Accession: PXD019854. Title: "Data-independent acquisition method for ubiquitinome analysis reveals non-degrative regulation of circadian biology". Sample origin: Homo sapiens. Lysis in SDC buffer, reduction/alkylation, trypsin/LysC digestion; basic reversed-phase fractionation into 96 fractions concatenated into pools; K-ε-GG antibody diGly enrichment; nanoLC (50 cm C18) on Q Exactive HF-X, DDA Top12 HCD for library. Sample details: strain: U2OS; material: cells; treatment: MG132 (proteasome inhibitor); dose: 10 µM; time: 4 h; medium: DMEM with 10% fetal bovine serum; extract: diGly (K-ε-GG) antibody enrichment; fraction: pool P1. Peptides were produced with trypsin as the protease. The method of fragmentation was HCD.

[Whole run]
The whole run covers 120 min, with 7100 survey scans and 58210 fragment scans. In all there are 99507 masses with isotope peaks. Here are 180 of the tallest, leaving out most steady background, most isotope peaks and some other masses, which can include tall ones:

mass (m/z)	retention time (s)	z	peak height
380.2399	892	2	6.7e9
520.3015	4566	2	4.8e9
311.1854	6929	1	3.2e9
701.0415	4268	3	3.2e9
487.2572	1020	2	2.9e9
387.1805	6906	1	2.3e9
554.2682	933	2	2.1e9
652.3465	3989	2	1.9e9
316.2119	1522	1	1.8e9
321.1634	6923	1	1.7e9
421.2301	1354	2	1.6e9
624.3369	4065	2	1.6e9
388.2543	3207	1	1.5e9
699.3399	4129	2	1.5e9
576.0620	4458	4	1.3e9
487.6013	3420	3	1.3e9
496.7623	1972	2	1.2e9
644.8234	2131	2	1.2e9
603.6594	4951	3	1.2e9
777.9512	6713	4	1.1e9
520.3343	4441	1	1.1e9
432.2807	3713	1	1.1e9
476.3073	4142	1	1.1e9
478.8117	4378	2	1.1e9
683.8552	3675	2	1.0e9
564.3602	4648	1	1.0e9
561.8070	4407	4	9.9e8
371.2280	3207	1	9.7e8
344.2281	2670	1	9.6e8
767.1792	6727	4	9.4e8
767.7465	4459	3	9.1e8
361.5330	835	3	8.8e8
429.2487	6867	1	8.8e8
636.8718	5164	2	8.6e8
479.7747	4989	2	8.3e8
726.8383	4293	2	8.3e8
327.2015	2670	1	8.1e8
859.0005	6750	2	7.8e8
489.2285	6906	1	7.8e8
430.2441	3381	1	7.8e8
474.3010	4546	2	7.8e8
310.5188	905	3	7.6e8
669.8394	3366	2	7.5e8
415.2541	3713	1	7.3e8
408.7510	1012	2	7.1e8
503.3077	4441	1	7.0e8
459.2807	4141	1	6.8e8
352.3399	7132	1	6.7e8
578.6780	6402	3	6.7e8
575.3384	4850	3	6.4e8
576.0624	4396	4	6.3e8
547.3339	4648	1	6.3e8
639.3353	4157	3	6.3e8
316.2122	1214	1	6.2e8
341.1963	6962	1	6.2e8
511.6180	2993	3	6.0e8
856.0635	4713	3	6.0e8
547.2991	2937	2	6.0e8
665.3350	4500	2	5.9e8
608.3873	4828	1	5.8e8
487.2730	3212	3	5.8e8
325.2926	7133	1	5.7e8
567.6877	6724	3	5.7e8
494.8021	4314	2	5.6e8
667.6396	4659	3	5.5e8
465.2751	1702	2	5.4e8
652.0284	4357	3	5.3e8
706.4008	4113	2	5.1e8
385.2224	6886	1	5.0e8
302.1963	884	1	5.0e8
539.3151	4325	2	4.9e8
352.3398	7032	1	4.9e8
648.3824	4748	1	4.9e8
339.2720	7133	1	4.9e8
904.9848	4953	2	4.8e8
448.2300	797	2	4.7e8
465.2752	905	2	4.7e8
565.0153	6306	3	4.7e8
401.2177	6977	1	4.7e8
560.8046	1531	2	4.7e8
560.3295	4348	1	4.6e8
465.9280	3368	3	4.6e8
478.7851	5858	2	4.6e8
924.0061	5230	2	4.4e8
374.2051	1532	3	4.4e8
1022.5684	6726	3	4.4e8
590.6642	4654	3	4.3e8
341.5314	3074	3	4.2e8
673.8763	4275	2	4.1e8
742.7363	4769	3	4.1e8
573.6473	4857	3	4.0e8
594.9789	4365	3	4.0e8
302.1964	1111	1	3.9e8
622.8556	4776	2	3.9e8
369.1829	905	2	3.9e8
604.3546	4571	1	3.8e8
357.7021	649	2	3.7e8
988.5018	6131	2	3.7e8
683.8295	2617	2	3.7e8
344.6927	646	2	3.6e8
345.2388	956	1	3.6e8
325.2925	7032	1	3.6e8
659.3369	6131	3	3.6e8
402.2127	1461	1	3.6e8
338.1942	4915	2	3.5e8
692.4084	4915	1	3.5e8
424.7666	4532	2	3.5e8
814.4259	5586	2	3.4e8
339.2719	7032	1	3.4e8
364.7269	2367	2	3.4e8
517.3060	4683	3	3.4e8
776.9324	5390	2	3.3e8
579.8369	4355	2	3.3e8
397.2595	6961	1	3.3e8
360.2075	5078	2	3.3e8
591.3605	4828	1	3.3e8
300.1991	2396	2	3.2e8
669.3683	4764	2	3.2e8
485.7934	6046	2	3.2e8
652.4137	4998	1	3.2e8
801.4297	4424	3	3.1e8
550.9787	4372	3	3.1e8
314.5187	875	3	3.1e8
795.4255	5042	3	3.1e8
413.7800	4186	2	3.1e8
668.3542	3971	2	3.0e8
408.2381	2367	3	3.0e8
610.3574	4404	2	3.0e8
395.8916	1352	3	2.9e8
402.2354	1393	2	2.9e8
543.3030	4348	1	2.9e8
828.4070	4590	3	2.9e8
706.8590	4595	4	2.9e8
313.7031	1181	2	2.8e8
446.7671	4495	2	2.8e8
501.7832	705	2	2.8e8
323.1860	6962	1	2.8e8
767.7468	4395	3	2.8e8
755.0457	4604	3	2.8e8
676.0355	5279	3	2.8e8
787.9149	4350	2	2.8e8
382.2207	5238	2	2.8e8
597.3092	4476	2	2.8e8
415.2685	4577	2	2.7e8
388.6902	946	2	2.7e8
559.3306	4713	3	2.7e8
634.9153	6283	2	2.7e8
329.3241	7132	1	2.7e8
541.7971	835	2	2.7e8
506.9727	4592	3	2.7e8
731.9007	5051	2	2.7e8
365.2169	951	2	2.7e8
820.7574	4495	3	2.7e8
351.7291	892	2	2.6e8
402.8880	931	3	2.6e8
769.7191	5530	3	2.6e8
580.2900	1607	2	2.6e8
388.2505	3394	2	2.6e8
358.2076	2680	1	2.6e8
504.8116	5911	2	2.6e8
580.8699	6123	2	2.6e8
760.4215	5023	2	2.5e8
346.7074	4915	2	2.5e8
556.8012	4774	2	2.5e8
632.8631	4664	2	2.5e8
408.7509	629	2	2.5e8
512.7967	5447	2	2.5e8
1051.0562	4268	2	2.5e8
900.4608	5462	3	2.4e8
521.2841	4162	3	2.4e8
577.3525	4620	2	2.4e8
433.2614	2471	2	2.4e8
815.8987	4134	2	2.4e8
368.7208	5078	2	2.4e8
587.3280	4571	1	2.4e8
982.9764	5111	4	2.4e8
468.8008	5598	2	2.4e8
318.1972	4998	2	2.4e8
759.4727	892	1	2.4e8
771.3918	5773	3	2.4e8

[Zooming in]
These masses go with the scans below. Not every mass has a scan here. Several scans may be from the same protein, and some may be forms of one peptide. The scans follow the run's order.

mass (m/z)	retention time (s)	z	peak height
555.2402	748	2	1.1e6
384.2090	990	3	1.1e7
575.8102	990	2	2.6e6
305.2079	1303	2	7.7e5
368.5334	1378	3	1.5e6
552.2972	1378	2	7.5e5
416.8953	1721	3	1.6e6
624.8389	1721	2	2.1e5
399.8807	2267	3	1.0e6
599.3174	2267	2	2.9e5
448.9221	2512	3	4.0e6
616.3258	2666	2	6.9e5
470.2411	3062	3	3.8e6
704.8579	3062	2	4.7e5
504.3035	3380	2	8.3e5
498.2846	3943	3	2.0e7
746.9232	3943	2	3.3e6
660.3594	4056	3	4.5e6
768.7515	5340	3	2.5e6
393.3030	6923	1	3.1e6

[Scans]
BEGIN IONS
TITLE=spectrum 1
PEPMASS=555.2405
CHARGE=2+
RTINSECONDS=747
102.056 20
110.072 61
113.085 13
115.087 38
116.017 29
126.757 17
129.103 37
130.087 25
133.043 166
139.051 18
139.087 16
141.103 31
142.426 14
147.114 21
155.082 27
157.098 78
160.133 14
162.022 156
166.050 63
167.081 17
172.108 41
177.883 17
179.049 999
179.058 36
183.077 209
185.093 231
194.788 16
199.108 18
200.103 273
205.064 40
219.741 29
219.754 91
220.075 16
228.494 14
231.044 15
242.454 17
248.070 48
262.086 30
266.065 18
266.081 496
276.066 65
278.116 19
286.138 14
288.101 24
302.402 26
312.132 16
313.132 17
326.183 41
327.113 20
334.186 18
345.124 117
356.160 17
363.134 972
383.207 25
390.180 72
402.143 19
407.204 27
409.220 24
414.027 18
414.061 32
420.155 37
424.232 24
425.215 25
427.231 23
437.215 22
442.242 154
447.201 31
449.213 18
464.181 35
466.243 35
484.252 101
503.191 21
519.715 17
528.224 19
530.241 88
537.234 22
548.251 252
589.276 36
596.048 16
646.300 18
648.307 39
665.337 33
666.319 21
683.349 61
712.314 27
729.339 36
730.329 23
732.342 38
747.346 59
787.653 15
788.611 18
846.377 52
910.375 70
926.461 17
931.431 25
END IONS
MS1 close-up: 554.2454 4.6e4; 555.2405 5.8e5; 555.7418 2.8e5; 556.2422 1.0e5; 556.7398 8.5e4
Assignments:
* 179.049 = y1
* 363.134 = y3
* 266.081 = y2
* 200.103 = b2
* 548.251 = int(K[GG]M[Oxidation]GT)
* 185.093 = int(PS)
* 183.077 = b2-NH3
* 133.043 = imm(C(cam))
* 442.242 = b3
* 345.124 = y3-H2O
* 157.098 = int(PS-CO)
* 390.180 = int(K[GG]M[Oxidation])
* 910.375 = y7
* 683.349 = b6-CH4SO
* 747.346 = b6
* 846.377 = y7-CH4SO
* 248.070 = y2-H2O
* 172.108 = a2
* 205.064 = int(M[Oxidation]G)
* 589.276 = b4
* 729.339 = b6-H2O
* 464.181 = y4
* 447.201 = int(K[GG]M[Oxidation]G)
* 931.431 = b8
* 425.215 = b3-NH3
* 424.232 = b3-H2O
* 503.191 = y5-H2O
* 646.300 = b5
* 199.108 = int(TP)
* 167.081 = int(PS-H2O)
* 286.138 = b4-H2O 2+
Interpretation: AQK[GG]M[Oxidation]GTPSC[Carbamidomethyl], probability 99%
Protein: DnaJ homolog subfamily B member 12 (DNAJB12, Q9NXW2)

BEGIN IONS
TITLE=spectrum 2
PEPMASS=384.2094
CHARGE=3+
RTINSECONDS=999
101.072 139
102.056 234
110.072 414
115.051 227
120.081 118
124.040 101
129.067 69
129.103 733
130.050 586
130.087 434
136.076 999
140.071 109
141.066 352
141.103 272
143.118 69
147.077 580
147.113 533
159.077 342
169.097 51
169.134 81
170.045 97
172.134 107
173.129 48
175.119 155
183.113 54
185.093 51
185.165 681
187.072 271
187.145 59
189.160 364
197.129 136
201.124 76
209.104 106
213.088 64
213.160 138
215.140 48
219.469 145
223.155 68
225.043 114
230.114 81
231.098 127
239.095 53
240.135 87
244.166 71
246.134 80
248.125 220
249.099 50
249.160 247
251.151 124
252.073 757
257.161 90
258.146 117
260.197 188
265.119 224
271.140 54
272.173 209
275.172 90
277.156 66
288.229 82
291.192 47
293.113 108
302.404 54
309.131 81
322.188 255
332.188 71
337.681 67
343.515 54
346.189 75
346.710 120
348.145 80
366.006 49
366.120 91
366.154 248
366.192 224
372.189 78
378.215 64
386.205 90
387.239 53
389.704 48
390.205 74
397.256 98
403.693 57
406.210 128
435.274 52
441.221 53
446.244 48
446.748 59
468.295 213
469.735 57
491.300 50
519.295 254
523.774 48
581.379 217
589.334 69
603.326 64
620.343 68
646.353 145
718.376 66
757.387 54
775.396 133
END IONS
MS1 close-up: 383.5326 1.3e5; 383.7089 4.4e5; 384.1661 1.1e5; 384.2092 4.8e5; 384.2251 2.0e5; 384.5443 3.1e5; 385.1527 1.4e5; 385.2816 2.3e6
Assignments:
* 136.076 = imm(Y)
* 129.103 = y1-H2O
* 185.165 = a2
* 147.113 = y1
* 130.087 = y1-NH3
* 102.056 = imm(E)
* 646.353 = y4
* 101.072 = imm(Q)
* 213.160 = b2
* 775.396 = y5
* 258.146 = y2-NH3
* 257.161 = y2-H2O
* 275.172 = y2
* 386.205 = y3-H2O
* 469.735 = y6 2+
* 757.387 = y5-H2O
Interpretation: VLYEK[GG]EQK, probability 99%
Protein: Cleavage and polyadenylation specificity factor subunit 1 (CPSF1, Q10570)

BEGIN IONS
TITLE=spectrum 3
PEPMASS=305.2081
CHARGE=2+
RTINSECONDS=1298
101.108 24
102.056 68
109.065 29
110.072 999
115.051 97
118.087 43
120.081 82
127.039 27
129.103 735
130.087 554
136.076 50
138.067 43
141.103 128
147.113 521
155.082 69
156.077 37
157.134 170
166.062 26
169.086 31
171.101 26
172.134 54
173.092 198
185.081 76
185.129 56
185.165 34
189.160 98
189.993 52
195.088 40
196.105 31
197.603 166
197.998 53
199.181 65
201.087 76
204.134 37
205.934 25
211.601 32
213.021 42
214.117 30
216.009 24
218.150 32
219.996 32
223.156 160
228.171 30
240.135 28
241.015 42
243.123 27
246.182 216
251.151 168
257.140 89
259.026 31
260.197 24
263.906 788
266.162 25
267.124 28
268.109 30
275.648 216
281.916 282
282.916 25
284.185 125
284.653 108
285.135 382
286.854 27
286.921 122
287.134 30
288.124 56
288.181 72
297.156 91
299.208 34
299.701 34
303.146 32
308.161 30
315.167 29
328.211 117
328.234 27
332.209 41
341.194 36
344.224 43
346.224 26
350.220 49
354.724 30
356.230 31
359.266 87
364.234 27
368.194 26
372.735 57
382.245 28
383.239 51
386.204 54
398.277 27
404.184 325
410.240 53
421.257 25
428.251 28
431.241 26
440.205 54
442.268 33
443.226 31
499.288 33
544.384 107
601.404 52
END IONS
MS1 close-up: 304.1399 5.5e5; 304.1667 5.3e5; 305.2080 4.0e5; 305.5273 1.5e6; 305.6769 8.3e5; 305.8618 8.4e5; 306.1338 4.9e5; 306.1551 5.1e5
Assignments: no assignments
Interpretation: no reliable match

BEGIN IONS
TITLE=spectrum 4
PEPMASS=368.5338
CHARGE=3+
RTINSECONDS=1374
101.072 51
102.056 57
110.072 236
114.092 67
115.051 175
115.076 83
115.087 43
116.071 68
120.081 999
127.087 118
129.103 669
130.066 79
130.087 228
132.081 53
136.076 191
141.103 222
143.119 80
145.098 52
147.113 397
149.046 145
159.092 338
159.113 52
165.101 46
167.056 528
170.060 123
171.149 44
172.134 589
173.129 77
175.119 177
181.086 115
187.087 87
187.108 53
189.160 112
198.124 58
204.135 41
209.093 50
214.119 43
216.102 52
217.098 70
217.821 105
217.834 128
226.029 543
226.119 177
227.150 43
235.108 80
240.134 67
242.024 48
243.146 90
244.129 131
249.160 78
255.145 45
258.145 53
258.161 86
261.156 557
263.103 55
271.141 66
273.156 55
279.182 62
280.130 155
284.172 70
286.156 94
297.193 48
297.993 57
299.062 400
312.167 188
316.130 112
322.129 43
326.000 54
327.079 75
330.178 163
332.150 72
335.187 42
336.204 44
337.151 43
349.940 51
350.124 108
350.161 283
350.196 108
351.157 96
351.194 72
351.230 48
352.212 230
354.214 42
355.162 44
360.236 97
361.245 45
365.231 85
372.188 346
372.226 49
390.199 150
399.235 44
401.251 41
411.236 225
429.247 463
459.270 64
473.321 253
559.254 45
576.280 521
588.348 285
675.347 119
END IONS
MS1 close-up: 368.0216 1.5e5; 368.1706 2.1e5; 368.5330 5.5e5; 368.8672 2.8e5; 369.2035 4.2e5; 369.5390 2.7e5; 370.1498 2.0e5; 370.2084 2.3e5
Assignments:
* 129.103 = y1-H2O
* 261.156 = y2
* 576.280 = y4
* 429.247 = b3
* 147.113 = y1
* 372.188 = y3-H2O
* 159.092 = imm(W)
* 130.087 = y1-NH3
* 411.236 = b3-H2O
* 312.167 = b2-H2O
* 330.178 = b2
* 280.130 = y4-NH3 2+
* 390.199 = y3
* 244.129 = y2-NH3
* 675.347 = y5
* 243.146 = y2-H2O
* 187.087 = y3-NH3 2+
* 102.056 = imm(E)
* 559.254 = y4-NH3
* 401.251 = a3
Interpretation: K[GG]SVVWENK, probability 99%
Protein: Cleavage and polyadenylation specificity factor subunit 1 (CPSF1, Q10570)

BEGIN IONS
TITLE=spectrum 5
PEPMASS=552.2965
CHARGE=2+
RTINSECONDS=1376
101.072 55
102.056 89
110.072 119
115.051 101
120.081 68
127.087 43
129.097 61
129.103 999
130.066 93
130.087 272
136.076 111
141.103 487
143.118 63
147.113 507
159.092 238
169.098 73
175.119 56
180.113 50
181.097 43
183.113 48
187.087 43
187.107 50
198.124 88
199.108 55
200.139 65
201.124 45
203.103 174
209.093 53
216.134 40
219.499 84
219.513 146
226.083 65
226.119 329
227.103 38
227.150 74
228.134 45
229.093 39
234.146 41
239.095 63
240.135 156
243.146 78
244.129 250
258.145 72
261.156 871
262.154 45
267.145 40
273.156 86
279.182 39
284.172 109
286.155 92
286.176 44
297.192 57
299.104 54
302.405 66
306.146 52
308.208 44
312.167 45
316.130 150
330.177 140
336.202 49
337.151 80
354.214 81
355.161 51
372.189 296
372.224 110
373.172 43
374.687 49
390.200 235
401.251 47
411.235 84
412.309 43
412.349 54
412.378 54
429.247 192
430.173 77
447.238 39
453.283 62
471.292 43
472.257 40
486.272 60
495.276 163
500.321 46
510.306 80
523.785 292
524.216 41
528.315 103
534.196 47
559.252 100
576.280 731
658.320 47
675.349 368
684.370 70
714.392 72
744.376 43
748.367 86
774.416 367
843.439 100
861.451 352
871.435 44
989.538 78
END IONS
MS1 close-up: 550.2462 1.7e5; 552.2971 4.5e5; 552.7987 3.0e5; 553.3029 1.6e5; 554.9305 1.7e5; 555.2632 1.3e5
The same neutral mass as scan 4, in a different charge state and at about the same time. Shared peaks include scan 4's b2, b3, y1, y2, y3, y4 and y5.
Assignments:
* 129.103 = y1-H2O
* 261.156 = y2
* 576.280 = y4
* 147.113 = y1
* 675.349 = y5
* 774.416 = y6
* 861.451 = y7
* 372.189 = y3-H2O
* 130.087 = y1-NH3
* 244.129 = y2-NH3
* 159.092 = imm(W)
* 390.200 = y3
* 429.247 = b3
* 316.130 = int(WE)
* 330.177 = b2
* 528.315 = b4
* 843.439 = b6
* 559.252 = y4-NH3
* 286.155 = int(VW)
* 102.056 = imm(E)
* 411.235 = b3-H2O
* 510.306 = b4-H2O
* 243.146 = y2-H2O
* 430.173 = int(WEN)
* 169.098 = int(SV-H2O)
* 714.392 = b5
* 187.107 = int(SV)
* 401.251 = a3
* 658.320 = y5-NH3
* 500.321 = a4
* 312.167 = b2-H2O
* 286.176 = int(SVV)
* 373.172 = y3-NH3
* 472.257 = int(SVVW)
Interpretation: K[GG]SVVWENK, probability 99%
Protein: Cleavage and polyadenylation specificity factor subunit 1 (CPSF1, Q10570)

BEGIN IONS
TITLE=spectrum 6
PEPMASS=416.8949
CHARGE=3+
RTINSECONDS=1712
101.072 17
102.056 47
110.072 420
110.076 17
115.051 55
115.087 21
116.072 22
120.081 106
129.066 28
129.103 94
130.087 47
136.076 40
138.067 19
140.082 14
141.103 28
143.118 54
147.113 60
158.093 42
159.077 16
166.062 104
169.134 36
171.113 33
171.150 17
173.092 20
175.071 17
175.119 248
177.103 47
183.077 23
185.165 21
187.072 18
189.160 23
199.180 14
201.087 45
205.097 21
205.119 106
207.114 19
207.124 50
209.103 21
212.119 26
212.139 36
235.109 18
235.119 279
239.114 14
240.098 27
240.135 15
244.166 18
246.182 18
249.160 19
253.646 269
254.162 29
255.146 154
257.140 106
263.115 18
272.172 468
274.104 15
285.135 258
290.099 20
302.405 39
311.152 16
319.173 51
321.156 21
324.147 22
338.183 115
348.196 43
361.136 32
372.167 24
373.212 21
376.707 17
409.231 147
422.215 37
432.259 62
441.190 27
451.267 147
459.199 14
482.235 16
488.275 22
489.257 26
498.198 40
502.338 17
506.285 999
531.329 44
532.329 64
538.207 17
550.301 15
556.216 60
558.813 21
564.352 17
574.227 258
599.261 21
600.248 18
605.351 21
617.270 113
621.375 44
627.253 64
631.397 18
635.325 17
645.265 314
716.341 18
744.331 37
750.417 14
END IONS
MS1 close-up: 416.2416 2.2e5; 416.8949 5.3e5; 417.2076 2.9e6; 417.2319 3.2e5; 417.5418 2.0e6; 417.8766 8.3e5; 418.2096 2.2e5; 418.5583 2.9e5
Assignments:
* 175.119 = y1
* 451.267 = y3
* 338.183 = y2
* 102.056 = imm(E)
* 621.375 = y5
* 158.093 = y1-NH3
* 136.076 = imm(Y)
* 240.098 = b2-NH3
* 321.156 = y2-NH3
* 564.352 = y4
* 101.072 = a1
* 482.235 = b3-NH3
* 239.114 = b2-H2O
* 750.417 = y6
Interpretation: QQK[GG]EGLLYR, probability 90%
Protein: DnaJ homolog subfamily B member 12 (DNAJB12, Q9NXW2)
Apparently also in the isolation window: HFSSDAVPHPR [z=3] - y2 272.172, b2 285.135, b3 372.167, y3 409.231, b4 459.199, y4 506.285, b5 574.227, y5 605.351, b6 645.265, b7 744.331

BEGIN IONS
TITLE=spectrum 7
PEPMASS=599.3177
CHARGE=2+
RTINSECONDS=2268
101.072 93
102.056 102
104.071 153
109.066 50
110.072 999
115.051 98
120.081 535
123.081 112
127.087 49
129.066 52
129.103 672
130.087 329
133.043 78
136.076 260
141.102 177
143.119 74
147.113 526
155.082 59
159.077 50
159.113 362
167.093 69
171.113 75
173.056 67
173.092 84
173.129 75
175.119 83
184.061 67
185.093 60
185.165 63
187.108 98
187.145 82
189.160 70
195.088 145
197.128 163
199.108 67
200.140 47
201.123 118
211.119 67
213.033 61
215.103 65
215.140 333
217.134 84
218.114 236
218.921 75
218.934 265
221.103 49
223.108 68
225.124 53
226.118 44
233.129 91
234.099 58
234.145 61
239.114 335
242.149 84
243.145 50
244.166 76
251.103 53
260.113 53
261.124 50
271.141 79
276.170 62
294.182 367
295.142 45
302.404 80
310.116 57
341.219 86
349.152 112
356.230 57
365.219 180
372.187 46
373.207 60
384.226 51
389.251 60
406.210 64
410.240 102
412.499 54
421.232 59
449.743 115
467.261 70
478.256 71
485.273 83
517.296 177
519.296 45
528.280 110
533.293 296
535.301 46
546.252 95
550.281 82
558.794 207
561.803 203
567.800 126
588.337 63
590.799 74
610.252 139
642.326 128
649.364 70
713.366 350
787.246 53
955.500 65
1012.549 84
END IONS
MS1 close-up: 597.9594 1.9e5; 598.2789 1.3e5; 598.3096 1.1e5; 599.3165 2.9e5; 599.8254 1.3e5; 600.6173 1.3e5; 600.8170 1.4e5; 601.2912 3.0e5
Assignments:
* 129.103 = y1-H2O
* 120.081 = imm(F)
* 147.113 = y1
* 294.182 = y2
* 713.366 = y6
* 215.140 = a2
* 130.087 = y1-NH3
* 136.076 = imm(Y)
* 365.219 = y3
* 642.326 = y5
* 349.152 = int(ANY)
* 528.280 = y4
* 102.056 = a1
* 485.273 = b3
* 590.799 = prec-NH3 2+
* 478.256 = y7 2+
* 467.261 = b3-H2O
* 955.500 = y7
* 276.170 = y2-H2O
* 225.124 = b2-H2O
Interpretation: ELK[GG]ANYAFK, probability 99%
Protein: Calcium and integrin-binding family member 2 (CIB2, O75838)

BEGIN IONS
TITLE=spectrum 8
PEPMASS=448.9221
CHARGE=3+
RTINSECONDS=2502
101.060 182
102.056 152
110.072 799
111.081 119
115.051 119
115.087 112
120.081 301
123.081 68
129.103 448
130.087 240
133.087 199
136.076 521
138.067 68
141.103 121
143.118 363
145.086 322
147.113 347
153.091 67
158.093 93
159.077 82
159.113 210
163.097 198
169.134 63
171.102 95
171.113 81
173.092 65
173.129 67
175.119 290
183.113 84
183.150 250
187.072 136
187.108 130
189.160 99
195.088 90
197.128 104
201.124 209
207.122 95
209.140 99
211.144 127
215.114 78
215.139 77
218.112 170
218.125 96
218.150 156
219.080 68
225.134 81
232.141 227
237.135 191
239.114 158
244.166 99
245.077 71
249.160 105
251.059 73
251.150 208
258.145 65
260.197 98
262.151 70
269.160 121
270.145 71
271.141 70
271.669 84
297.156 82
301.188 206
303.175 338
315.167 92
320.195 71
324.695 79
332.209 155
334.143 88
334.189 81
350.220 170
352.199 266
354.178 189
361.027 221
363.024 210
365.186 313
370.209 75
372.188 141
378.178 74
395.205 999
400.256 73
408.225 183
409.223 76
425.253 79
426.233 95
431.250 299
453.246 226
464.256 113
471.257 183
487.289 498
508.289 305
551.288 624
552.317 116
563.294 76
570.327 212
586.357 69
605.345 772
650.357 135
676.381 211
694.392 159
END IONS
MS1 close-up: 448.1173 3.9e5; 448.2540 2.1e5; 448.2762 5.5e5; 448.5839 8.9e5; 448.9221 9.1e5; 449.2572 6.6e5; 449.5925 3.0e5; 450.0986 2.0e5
Assignments:
* 110.072 = imm(H)
* 605.345 = b6-H2O
* 551.288 = y5
* 487.289 = y5-CH4SO
* 129.103 = y1-H2O
* 147.113 = y1
* 303.175 = b6-H2O 2+
* 365.186 = y3
* 352.199 = b3
* 130.087 = y1-NH3
* 676.381 = b7-H2O
* 201.124 = y2-NH3
* 301.188 = y3-CH4SO
* 694.392 = b7
* 218.150 = y2
* 650.357 = y6
* 464.256 = y4
* 197.128 = b2-H2O
* 334.143 = int(SVM[Oxidation])
* 334.189 = b3-H2O
* 215.139 = b2
* 409.223 = int(THLG)
* 400.256 = y4-CH4SO
* 586.357 = y6-CH4SO
* 258.145 = int(AVS)
Interpretation: LTHLGTAVSVM[Oxidation]AK as its M+1 isotope, probability 90%
Protein: RB1-inducible coiled-coil protein 1 (RB1CC1, Q8TDY2)

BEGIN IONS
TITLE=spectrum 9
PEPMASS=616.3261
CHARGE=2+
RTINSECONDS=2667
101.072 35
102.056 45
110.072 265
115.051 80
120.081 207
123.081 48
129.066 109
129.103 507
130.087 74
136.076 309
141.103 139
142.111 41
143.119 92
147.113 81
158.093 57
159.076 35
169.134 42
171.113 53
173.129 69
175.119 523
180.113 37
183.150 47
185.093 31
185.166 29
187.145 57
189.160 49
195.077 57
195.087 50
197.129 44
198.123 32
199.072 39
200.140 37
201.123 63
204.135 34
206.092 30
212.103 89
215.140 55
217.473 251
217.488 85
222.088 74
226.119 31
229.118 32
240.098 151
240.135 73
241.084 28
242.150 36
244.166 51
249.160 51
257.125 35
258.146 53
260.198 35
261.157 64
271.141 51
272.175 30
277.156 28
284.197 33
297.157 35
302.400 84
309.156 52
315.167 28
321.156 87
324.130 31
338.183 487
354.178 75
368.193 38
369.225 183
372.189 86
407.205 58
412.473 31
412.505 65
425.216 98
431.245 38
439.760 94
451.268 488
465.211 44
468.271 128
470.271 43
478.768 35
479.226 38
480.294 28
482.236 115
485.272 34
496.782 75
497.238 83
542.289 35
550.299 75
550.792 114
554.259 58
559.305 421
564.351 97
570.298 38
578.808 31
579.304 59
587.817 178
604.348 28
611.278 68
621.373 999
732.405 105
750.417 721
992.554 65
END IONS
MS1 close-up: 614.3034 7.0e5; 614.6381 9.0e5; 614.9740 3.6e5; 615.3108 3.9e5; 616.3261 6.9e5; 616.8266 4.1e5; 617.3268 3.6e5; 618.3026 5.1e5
Against scan 6, this peptide measures about 17.03 Da lighter. The peaks in common include that scan's y1, y2, y3, y4, y5 and y6.
Assignments:
* 621.373 = y5
* 750.417 = y6
* 175.119 = y1
* 451.268 = y3
* 338.183 = y2
* 136.076 = imm(Y)
* 240.098 = b2
* 482.236 = b3
* 732.405 = y6-H2O
* 564.351 = y4
* 143.119 = int(GL-CO)
* 212.103 = a2
* 321.156 = y2-NH3
* 372.189 = int(K[GG]E)
* 354.178 = int(K[GG]E-H2O)
* 496.782 = y7 2+
* 222.088 = b2-H2O
* 611.278 = b4
* 992.554 = y7
* 158.093 = y1-NH3
* 171.113 = int(GL)
* 249.160 = int(LY-CO)
* 102.056 = imm(E)
* 465.211 = b3-NH3
* 101.072 = imm(Q)
* 284.197 = int(GLL)
* 277.156 = int(LY)
* 604.348 = y5-NH3
Interpretation: [Gln->pyro-Glu]-QQK[GG]EGLLYR, probability 99%
Protein: DnaJ homolog subfamily B member 12 (DNAJB12, Q9NXW2)

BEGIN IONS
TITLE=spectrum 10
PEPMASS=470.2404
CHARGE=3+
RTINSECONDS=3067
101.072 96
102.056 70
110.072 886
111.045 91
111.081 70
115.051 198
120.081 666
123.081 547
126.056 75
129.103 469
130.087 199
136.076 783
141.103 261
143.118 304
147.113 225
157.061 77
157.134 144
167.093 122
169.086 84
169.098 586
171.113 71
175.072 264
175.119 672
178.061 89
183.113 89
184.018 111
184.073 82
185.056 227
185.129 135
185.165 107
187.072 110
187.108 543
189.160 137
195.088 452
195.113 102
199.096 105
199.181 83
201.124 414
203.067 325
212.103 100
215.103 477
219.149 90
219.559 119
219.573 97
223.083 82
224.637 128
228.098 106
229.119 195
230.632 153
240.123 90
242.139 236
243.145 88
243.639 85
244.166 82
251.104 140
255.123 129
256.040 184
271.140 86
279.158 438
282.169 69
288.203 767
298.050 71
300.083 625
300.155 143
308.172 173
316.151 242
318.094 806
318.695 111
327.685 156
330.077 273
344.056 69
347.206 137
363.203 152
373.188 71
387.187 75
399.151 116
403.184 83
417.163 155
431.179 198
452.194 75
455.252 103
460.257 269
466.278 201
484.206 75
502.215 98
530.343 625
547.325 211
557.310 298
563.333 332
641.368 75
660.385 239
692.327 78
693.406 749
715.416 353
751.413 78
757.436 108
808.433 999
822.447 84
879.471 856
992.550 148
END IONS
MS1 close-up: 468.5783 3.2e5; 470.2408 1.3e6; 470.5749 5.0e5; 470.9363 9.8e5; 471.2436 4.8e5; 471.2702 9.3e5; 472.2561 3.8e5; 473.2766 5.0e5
Assignments:
* 808.433 = y5
* 879.471 = y6
* 318.094 = int(DSD)
* 136.076 = imm(Y)
* 288.203 = y2
* 693.406 = y4
* 175.119 = y1
* 530.343 = y3
* 300.083 = int(DSD-H2O)
* 187.108 = a2
* 215.103 = b2
* 316.151 = int(SDL)
* 431.179 = int(DSDL)
* 417.163 = b4
* 992.550 = y7
* 300.155 = int(DLA)
* 347.206 = y4 2+
* 399.151 = b4-H2O
* 387.187 = int(SDLA)
Interpretation: VDSDLADYK[GG]LR, probability 99%
Protein: Phosphatidylinositol polyphosphate 5-phosphatase type IV (INPP5E, Q9NRR6)
Apparently also in the isolation window: APPPPPPPPPPPPR [z=3] - b2 169.098, b4 363.203, b5 460.257, y4 466.278, b6 557.310, y5 563.333, y6 660.385, b8 751.413, y7 757.436

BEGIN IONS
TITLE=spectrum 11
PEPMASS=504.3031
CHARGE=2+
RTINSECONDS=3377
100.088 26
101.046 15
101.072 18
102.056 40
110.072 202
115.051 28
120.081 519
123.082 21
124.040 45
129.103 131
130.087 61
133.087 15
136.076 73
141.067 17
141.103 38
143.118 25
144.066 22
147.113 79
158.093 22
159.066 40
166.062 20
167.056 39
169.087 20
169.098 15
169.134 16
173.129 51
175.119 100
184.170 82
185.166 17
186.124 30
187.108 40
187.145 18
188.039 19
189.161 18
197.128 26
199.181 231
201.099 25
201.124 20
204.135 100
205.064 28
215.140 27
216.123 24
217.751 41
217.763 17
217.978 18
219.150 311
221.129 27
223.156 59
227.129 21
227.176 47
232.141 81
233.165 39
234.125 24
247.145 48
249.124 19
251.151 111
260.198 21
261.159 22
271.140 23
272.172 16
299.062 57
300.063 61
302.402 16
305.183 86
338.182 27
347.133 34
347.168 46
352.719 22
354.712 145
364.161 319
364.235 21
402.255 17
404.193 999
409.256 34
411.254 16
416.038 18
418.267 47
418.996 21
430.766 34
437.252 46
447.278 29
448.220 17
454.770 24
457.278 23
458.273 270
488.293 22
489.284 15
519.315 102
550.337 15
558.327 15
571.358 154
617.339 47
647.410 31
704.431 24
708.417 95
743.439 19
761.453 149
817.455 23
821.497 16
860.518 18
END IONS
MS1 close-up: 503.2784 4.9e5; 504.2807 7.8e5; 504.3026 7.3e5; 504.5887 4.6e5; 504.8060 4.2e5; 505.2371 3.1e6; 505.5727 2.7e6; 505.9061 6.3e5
Assignments:
* 458.273 = y4
* 110.072 = imm(H)
* 571.358 = y5
* 354.712 = y6 2+
* 175.119 = y1
* 708.417 = y6
* 437.252 = b4
* 187.108 = b2
* 409.256 = a4
* 221.129 = y4-NH3 2+
* 454.770 = y8 2+
* 158.093 = y1-NH3
* 411.254 = y7 2+
* 821.497 = y7
* 550.337 = b5
* 169.098 = b2-H2O
Interpretation: VSIHLPVSR, probability 85%
Protein: E3 ubiquitin-protein ligase UBR2 (UBR2, Q8IWV8)

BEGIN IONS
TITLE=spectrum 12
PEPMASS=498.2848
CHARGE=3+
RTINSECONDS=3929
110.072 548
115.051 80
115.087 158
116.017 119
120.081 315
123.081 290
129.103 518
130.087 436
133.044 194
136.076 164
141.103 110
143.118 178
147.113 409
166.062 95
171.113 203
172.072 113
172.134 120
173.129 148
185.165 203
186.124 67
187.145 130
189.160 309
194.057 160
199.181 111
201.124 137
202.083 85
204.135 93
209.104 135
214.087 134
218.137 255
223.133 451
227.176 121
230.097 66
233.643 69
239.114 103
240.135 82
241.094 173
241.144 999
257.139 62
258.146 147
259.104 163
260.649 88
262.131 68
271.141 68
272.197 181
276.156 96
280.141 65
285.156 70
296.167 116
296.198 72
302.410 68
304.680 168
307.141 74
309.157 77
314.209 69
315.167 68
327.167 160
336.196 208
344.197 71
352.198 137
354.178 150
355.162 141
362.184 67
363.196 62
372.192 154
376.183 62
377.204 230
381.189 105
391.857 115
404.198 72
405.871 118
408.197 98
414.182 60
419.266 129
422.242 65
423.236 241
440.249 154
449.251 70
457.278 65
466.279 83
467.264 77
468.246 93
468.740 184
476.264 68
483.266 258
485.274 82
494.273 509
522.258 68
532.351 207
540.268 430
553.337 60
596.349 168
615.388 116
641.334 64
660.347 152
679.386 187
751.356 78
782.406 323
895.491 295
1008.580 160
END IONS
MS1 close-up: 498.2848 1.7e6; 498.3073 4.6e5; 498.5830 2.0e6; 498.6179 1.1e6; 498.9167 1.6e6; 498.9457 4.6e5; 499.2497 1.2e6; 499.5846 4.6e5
Assignments:
* 129.103 = y1-H2O
* 130.087 = y1-NH3
* 540.268 = y4
* 147.113 = y1
* 782.406 = y5
* 895.491 = y6
* 377.204 = y3
* 171.113 = b2
* 143.118 = a2
* 241.094 = int(GNS-H2O)
* 136.076 = imm(Y)
* 259.104 = int(GNS)
* 1008.580 = y7
* 372.192 = b4
* 354.178 = b4-H2O
* 258.146 = y2-H2O
* 355.162 = b4-NH3
* 276.156 = y2
* 468.246 = b5-NH3
* 485.274 = b5
* 467.264 = b5-H2O
* 296.198 = int(SLL-H2O)
* 344.197 = a4
* 285.156 = b3
* 314.209 = int(SLL)
* 315.167 = int(NSL)
* 522.258 = y4-H2O
* 457.278 = a5
Interpretation: LGNSLLLK[GG]YTEK, probability 99%
Protein: Cleavage and polyadenylation specificity factor subunit 1 (CPSF1, Q10570)

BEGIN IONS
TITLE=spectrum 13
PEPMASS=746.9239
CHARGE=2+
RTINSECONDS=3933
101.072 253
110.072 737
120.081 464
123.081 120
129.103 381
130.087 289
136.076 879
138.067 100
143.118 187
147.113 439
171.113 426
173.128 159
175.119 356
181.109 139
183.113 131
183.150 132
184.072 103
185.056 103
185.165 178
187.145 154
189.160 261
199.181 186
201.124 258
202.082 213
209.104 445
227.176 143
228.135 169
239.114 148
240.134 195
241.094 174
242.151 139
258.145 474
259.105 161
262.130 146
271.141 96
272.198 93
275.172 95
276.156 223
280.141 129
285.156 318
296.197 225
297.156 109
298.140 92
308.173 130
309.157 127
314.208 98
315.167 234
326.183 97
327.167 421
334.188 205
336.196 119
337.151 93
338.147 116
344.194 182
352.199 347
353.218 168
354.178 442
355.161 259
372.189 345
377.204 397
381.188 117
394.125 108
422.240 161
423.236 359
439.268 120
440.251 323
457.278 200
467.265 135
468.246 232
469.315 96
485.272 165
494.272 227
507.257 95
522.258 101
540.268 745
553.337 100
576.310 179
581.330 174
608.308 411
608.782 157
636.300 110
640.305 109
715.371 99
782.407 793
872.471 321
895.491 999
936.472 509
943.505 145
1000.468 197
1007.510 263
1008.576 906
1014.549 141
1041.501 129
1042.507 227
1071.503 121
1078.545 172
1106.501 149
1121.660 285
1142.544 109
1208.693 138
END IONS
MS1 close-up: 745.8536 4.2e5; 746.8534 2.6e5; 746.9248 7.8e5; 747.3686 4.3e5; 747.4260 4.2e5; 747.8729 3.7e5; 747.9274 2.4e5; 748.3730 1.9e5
Same neutral mass as scan 12, at another charge and at about the same time. The peaks in common include that scan's b5, y1, y2, y3, y4, y5, y6 and y7.
Assignments:
* 895.491 = y6
* 1008.576 = y7
* 136.076 = imm(Y)
* 782.407 = y5
* 540.268 = y4
* 258.145 = y2-H2O
* 354.178 = b4-H2O
* 147.113 = y1
* 171.113 = b2
* 377.204 = y3
* 129.103 = y1-H2O
* 372.189 = b4
* 285.156 = b3
* 130.087 = y1-NH3
* 1121.660 = y8
* 355.161 = b4-NH3
* 315.167 = int(NSL)
* 468.246 = b5-NH3
* 296.197 = int(SLL-H2O)
* 276.156 = y2
* 457.278 = a5
* 143.118 = a2
* 344.194 = a4
* 581.330 = b6-NH3
* 241.094 = int(GNS-H2O)
* 485.272 = b5
* 259.105 = int(GNS)
* 1208.693 = y9
* 467.265 = b5-H2O
* 636.300 = int(K[GG]YTE)
* 297.156 = int(NSL-H2O)
* 522.258 = y4-H2O
* 314.208 = int(SLL)
* 469.315 = int(LLK[GG])
* 507.257 = int(K[GG]YT)
Interpretation: LGNSLLLK[GG]YTEK, probability 99%
Protein: Cleavage and polyadenylation specificity factor subunit 1 (CPSF1, Q10570)

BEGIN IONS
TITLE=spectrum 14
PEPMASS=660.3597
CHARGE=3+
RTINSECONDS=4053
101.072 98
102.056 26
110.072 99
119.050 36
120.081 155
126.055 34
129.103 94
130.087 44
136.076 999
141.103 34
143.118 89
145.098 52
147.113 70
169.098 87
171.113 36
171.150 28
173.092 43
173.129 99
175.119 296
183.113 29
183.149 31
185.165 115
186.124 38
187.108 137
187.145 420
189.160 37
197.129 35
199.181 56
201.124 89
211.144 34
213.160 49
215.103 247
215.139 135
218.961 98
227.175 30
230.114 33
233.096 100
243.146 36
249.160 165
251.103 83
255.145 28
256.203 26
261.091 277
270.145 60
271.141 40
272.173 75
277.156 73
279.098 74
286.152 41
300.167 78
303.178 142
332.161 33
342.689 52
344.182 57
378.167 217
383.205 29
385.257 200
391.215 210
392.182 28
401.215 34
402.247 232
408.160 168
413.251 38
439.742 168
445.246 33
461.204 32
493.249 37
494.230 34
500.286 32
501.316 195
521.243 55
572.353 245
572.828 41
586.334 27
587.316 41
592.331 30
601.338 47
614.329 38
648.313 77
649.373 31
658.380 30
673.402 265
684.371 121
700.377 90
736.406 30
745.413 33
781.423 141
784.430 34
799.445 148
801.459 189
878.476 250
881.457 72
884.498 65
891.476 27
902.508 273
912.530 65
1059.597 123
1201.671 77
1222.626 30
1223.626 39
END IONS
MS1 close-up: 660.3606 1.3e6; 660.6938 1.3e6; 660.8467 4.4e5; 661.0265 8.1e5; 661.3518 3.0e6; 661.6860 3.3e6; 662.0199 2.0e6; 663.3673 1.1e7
Assignments:
* 136.076 = imm(Y)
* 175.119 = y1
* 902.508 = y8
* 673.402 = y6
* 215.103 = b2
* 572.353 = y5
* 402.247 = y3
* 378.167 = b3
* 501.316 = y4
* 801.459 = y7
* 303.178 = y2
* 187.108 = a2
* 101.072 = imm(Q)
* 1201.671 = y10
* 884.498 = y8-H2O
* 601.338 = y10 2+
* 286.152 = y2-NH3
* 572.828 = y9 2+
* 413.251 = int(LGK[GG])
* 784.430 = y7-NH3
* 401.215 = int(GK[GG]T)
* 500.286 = int(SLGK[GG])
* 649.373 = y11-NH3 2+
* 592.331 = y10-H2O 2+
* 736.406 = y13-NH3 2+
* 383.205 = int(GK[GG]T-H2O)
* 392.182 = int(DYL)
Interpretation: VDYLSSLGK[GG]TQTAVVQR, probability 99%
Protein: Flotillin-2 (FLOT2, Q14254)

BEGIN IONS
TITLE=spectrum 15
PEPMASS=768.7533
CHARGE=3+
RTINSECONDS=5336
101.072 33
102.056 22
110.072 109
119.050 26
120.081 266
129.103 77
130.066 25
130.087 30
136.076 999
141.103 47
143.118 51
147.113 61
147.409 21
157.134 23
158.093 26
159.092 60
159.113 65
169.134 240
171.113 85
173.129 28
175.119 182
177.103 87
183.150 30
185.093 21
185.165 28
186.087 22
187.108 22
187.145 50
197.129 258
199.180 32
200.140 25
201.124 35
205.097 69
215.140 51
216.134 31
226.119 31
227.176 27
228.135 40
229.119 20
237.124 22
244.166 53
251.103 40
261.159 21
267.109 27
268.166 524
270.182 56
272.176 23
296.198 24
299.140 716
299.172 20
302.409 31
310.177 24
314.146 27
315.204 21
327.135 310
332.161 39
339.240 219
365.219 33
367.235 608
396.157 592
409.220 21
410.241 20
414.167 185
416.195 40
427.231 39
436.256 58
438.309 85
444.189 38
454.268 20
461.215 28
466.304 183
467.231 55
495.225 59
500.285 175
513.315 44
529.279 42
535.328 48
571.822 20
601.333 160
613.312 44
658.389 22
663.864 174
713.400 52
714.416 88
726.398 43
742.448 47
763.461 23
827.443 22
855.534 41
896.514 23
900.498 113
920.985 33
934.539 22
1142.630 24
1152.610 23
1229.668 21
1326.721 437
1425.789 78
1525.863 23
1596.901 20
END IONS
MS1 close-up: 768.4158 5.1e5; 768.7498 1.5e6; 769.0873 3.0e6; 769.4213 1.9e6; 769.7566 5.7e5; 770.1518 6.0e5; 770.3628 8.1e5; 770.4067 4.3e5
Assignments:
* 136.076 = imm(Y)
* 299.140 = a2
* 367.235 = int(VPVA)
* 396.157 = b3-H2O
* 268.166 = int(PVA)
* 1326.721 = y10
* 327.135 = b2
* 197.129 = int(VP)
* 169.134 = int(VP-CO)
* 414.167 = b3
* 466.304 = int(PVAVV)
* 175.119 = y1
* 500.285 = y4
* 663.864 = y10 2+
* 601.333 = y5
* 900.498 = y7
* 714.416 = y6
* 171.113 = int(VA)
* 1425.789 = y11
* 159.113 = int(SV-CO)
* 159.092 = imm(W)
* 495.225 = b4-H2O
* 270.182 = int(VAV)
* 713.400 = y11 2+
* 143.118 = int(VA-CO)
* 215.140 = int(IT)
* 187.145 = int(IT-CO)
* 613.312 = int(PSK[GG]W)
* 726.398 = int(PSK[GG]WI)
* 251.103 = int(YS)
* 427.231 = int(PSK[GG])
* 201.124 = int(LD-CO)
* 158.093 = y1-NH3
* 1142.630 = y8
* 296.198 = int(VPV)
* 896.514 = y15 2+
* 827.443 = int(PSK[GG]WIT)
* 187.108 = int(SV)
* 185.093 = int(PS)
* 1229.668 = y9
* 409.220 = int(PSK[GG]-H2O)
* 571.822 = y8 2+
* 229.119 = int(LD)
Interpretation: YYSVPVAVVPSK[GG]WITPLDR, probability 99%
Protein: Guided entry of tail-anchored proteins factor 1 (GET1, O00258)

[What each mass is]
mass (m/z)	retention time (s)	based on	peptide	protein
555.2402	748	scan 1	AQK[GG]M[Oxidation]GTPSC[Carbamidomethyl]	DNAJB12
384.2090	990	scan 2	VLYEK[GG]EQK	CPSF1
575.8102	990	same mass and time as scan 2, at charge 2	VLYEK[GG]EQK	CPSF1
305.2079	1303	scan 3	unlabelled	-
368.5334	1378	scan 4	K[GG]SVVWENK	CPSF1
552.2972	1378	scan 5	K[GG]SVVWENK	CPSF1
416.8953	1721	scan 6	QQK[GG]EGLLYR	DNAJB12
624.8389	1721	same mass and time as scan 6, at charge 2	QQK[GG]EGLLYR	DNAJB12
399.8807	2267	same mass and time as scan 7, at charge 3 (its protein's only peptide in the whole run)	ELK[GG]ANYAFK	CIB2 (rests on one peptide)
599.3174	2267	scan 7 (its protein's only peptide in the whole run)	ELK[GG]ANYAFK	CIB2 (rests on one peptide)
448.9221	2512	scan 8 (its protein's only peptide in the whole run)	LTHLGTAVSVM[Oxidation]AK as its M+1 isotope	RB1CC1 (rests on one peptide)
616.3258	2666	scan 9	[Gln->pyro-Glu]-QQK[GG]EGLLYR	DNAJB12
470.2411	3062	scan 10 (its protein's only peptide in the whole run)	VDSDLADYK[GG]LR	INPP5E (rests on one peptide)
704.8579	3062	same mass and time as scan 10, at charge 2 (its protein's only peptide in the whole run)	VDSDLADYK[GG]LR	INPP5E (rests on one peptide)
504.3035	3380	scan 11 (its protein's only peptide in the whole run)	VSIHLPVSR	UBR2 (rests on one peptide)
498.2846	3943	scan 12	LGNSLLLK[GG]YTEK	CPSF1
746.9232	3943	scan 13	LGNSLLLK[GG]YTEK	CPSF1
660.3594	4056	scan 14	VDYLSSLGK[GG]TQTAVVQR	FLOT2
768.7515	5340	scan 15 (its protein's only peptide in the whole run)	YYSVPVAVVPSK[GG]WITPLDR	GET1 (rests on one peptide)
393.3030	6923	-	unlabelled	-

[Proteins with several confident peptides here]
- Scans 1, 6 and 9: 2 peptides of DnaJ homolog subfamily B member 12 (DNAJB12, Q9NXW2). These scans cover residues 334-342 and 355-363 of its 375 residues.
- Scans 2, 4, 5, 12 and 13: 3 peptides of Cleavage and polyadenylation specificity factor subunit 1 (CPSF1, Q10570). These scans cover residues 388-399, 1162-1169 and 1326-1333 of its 1443 residues.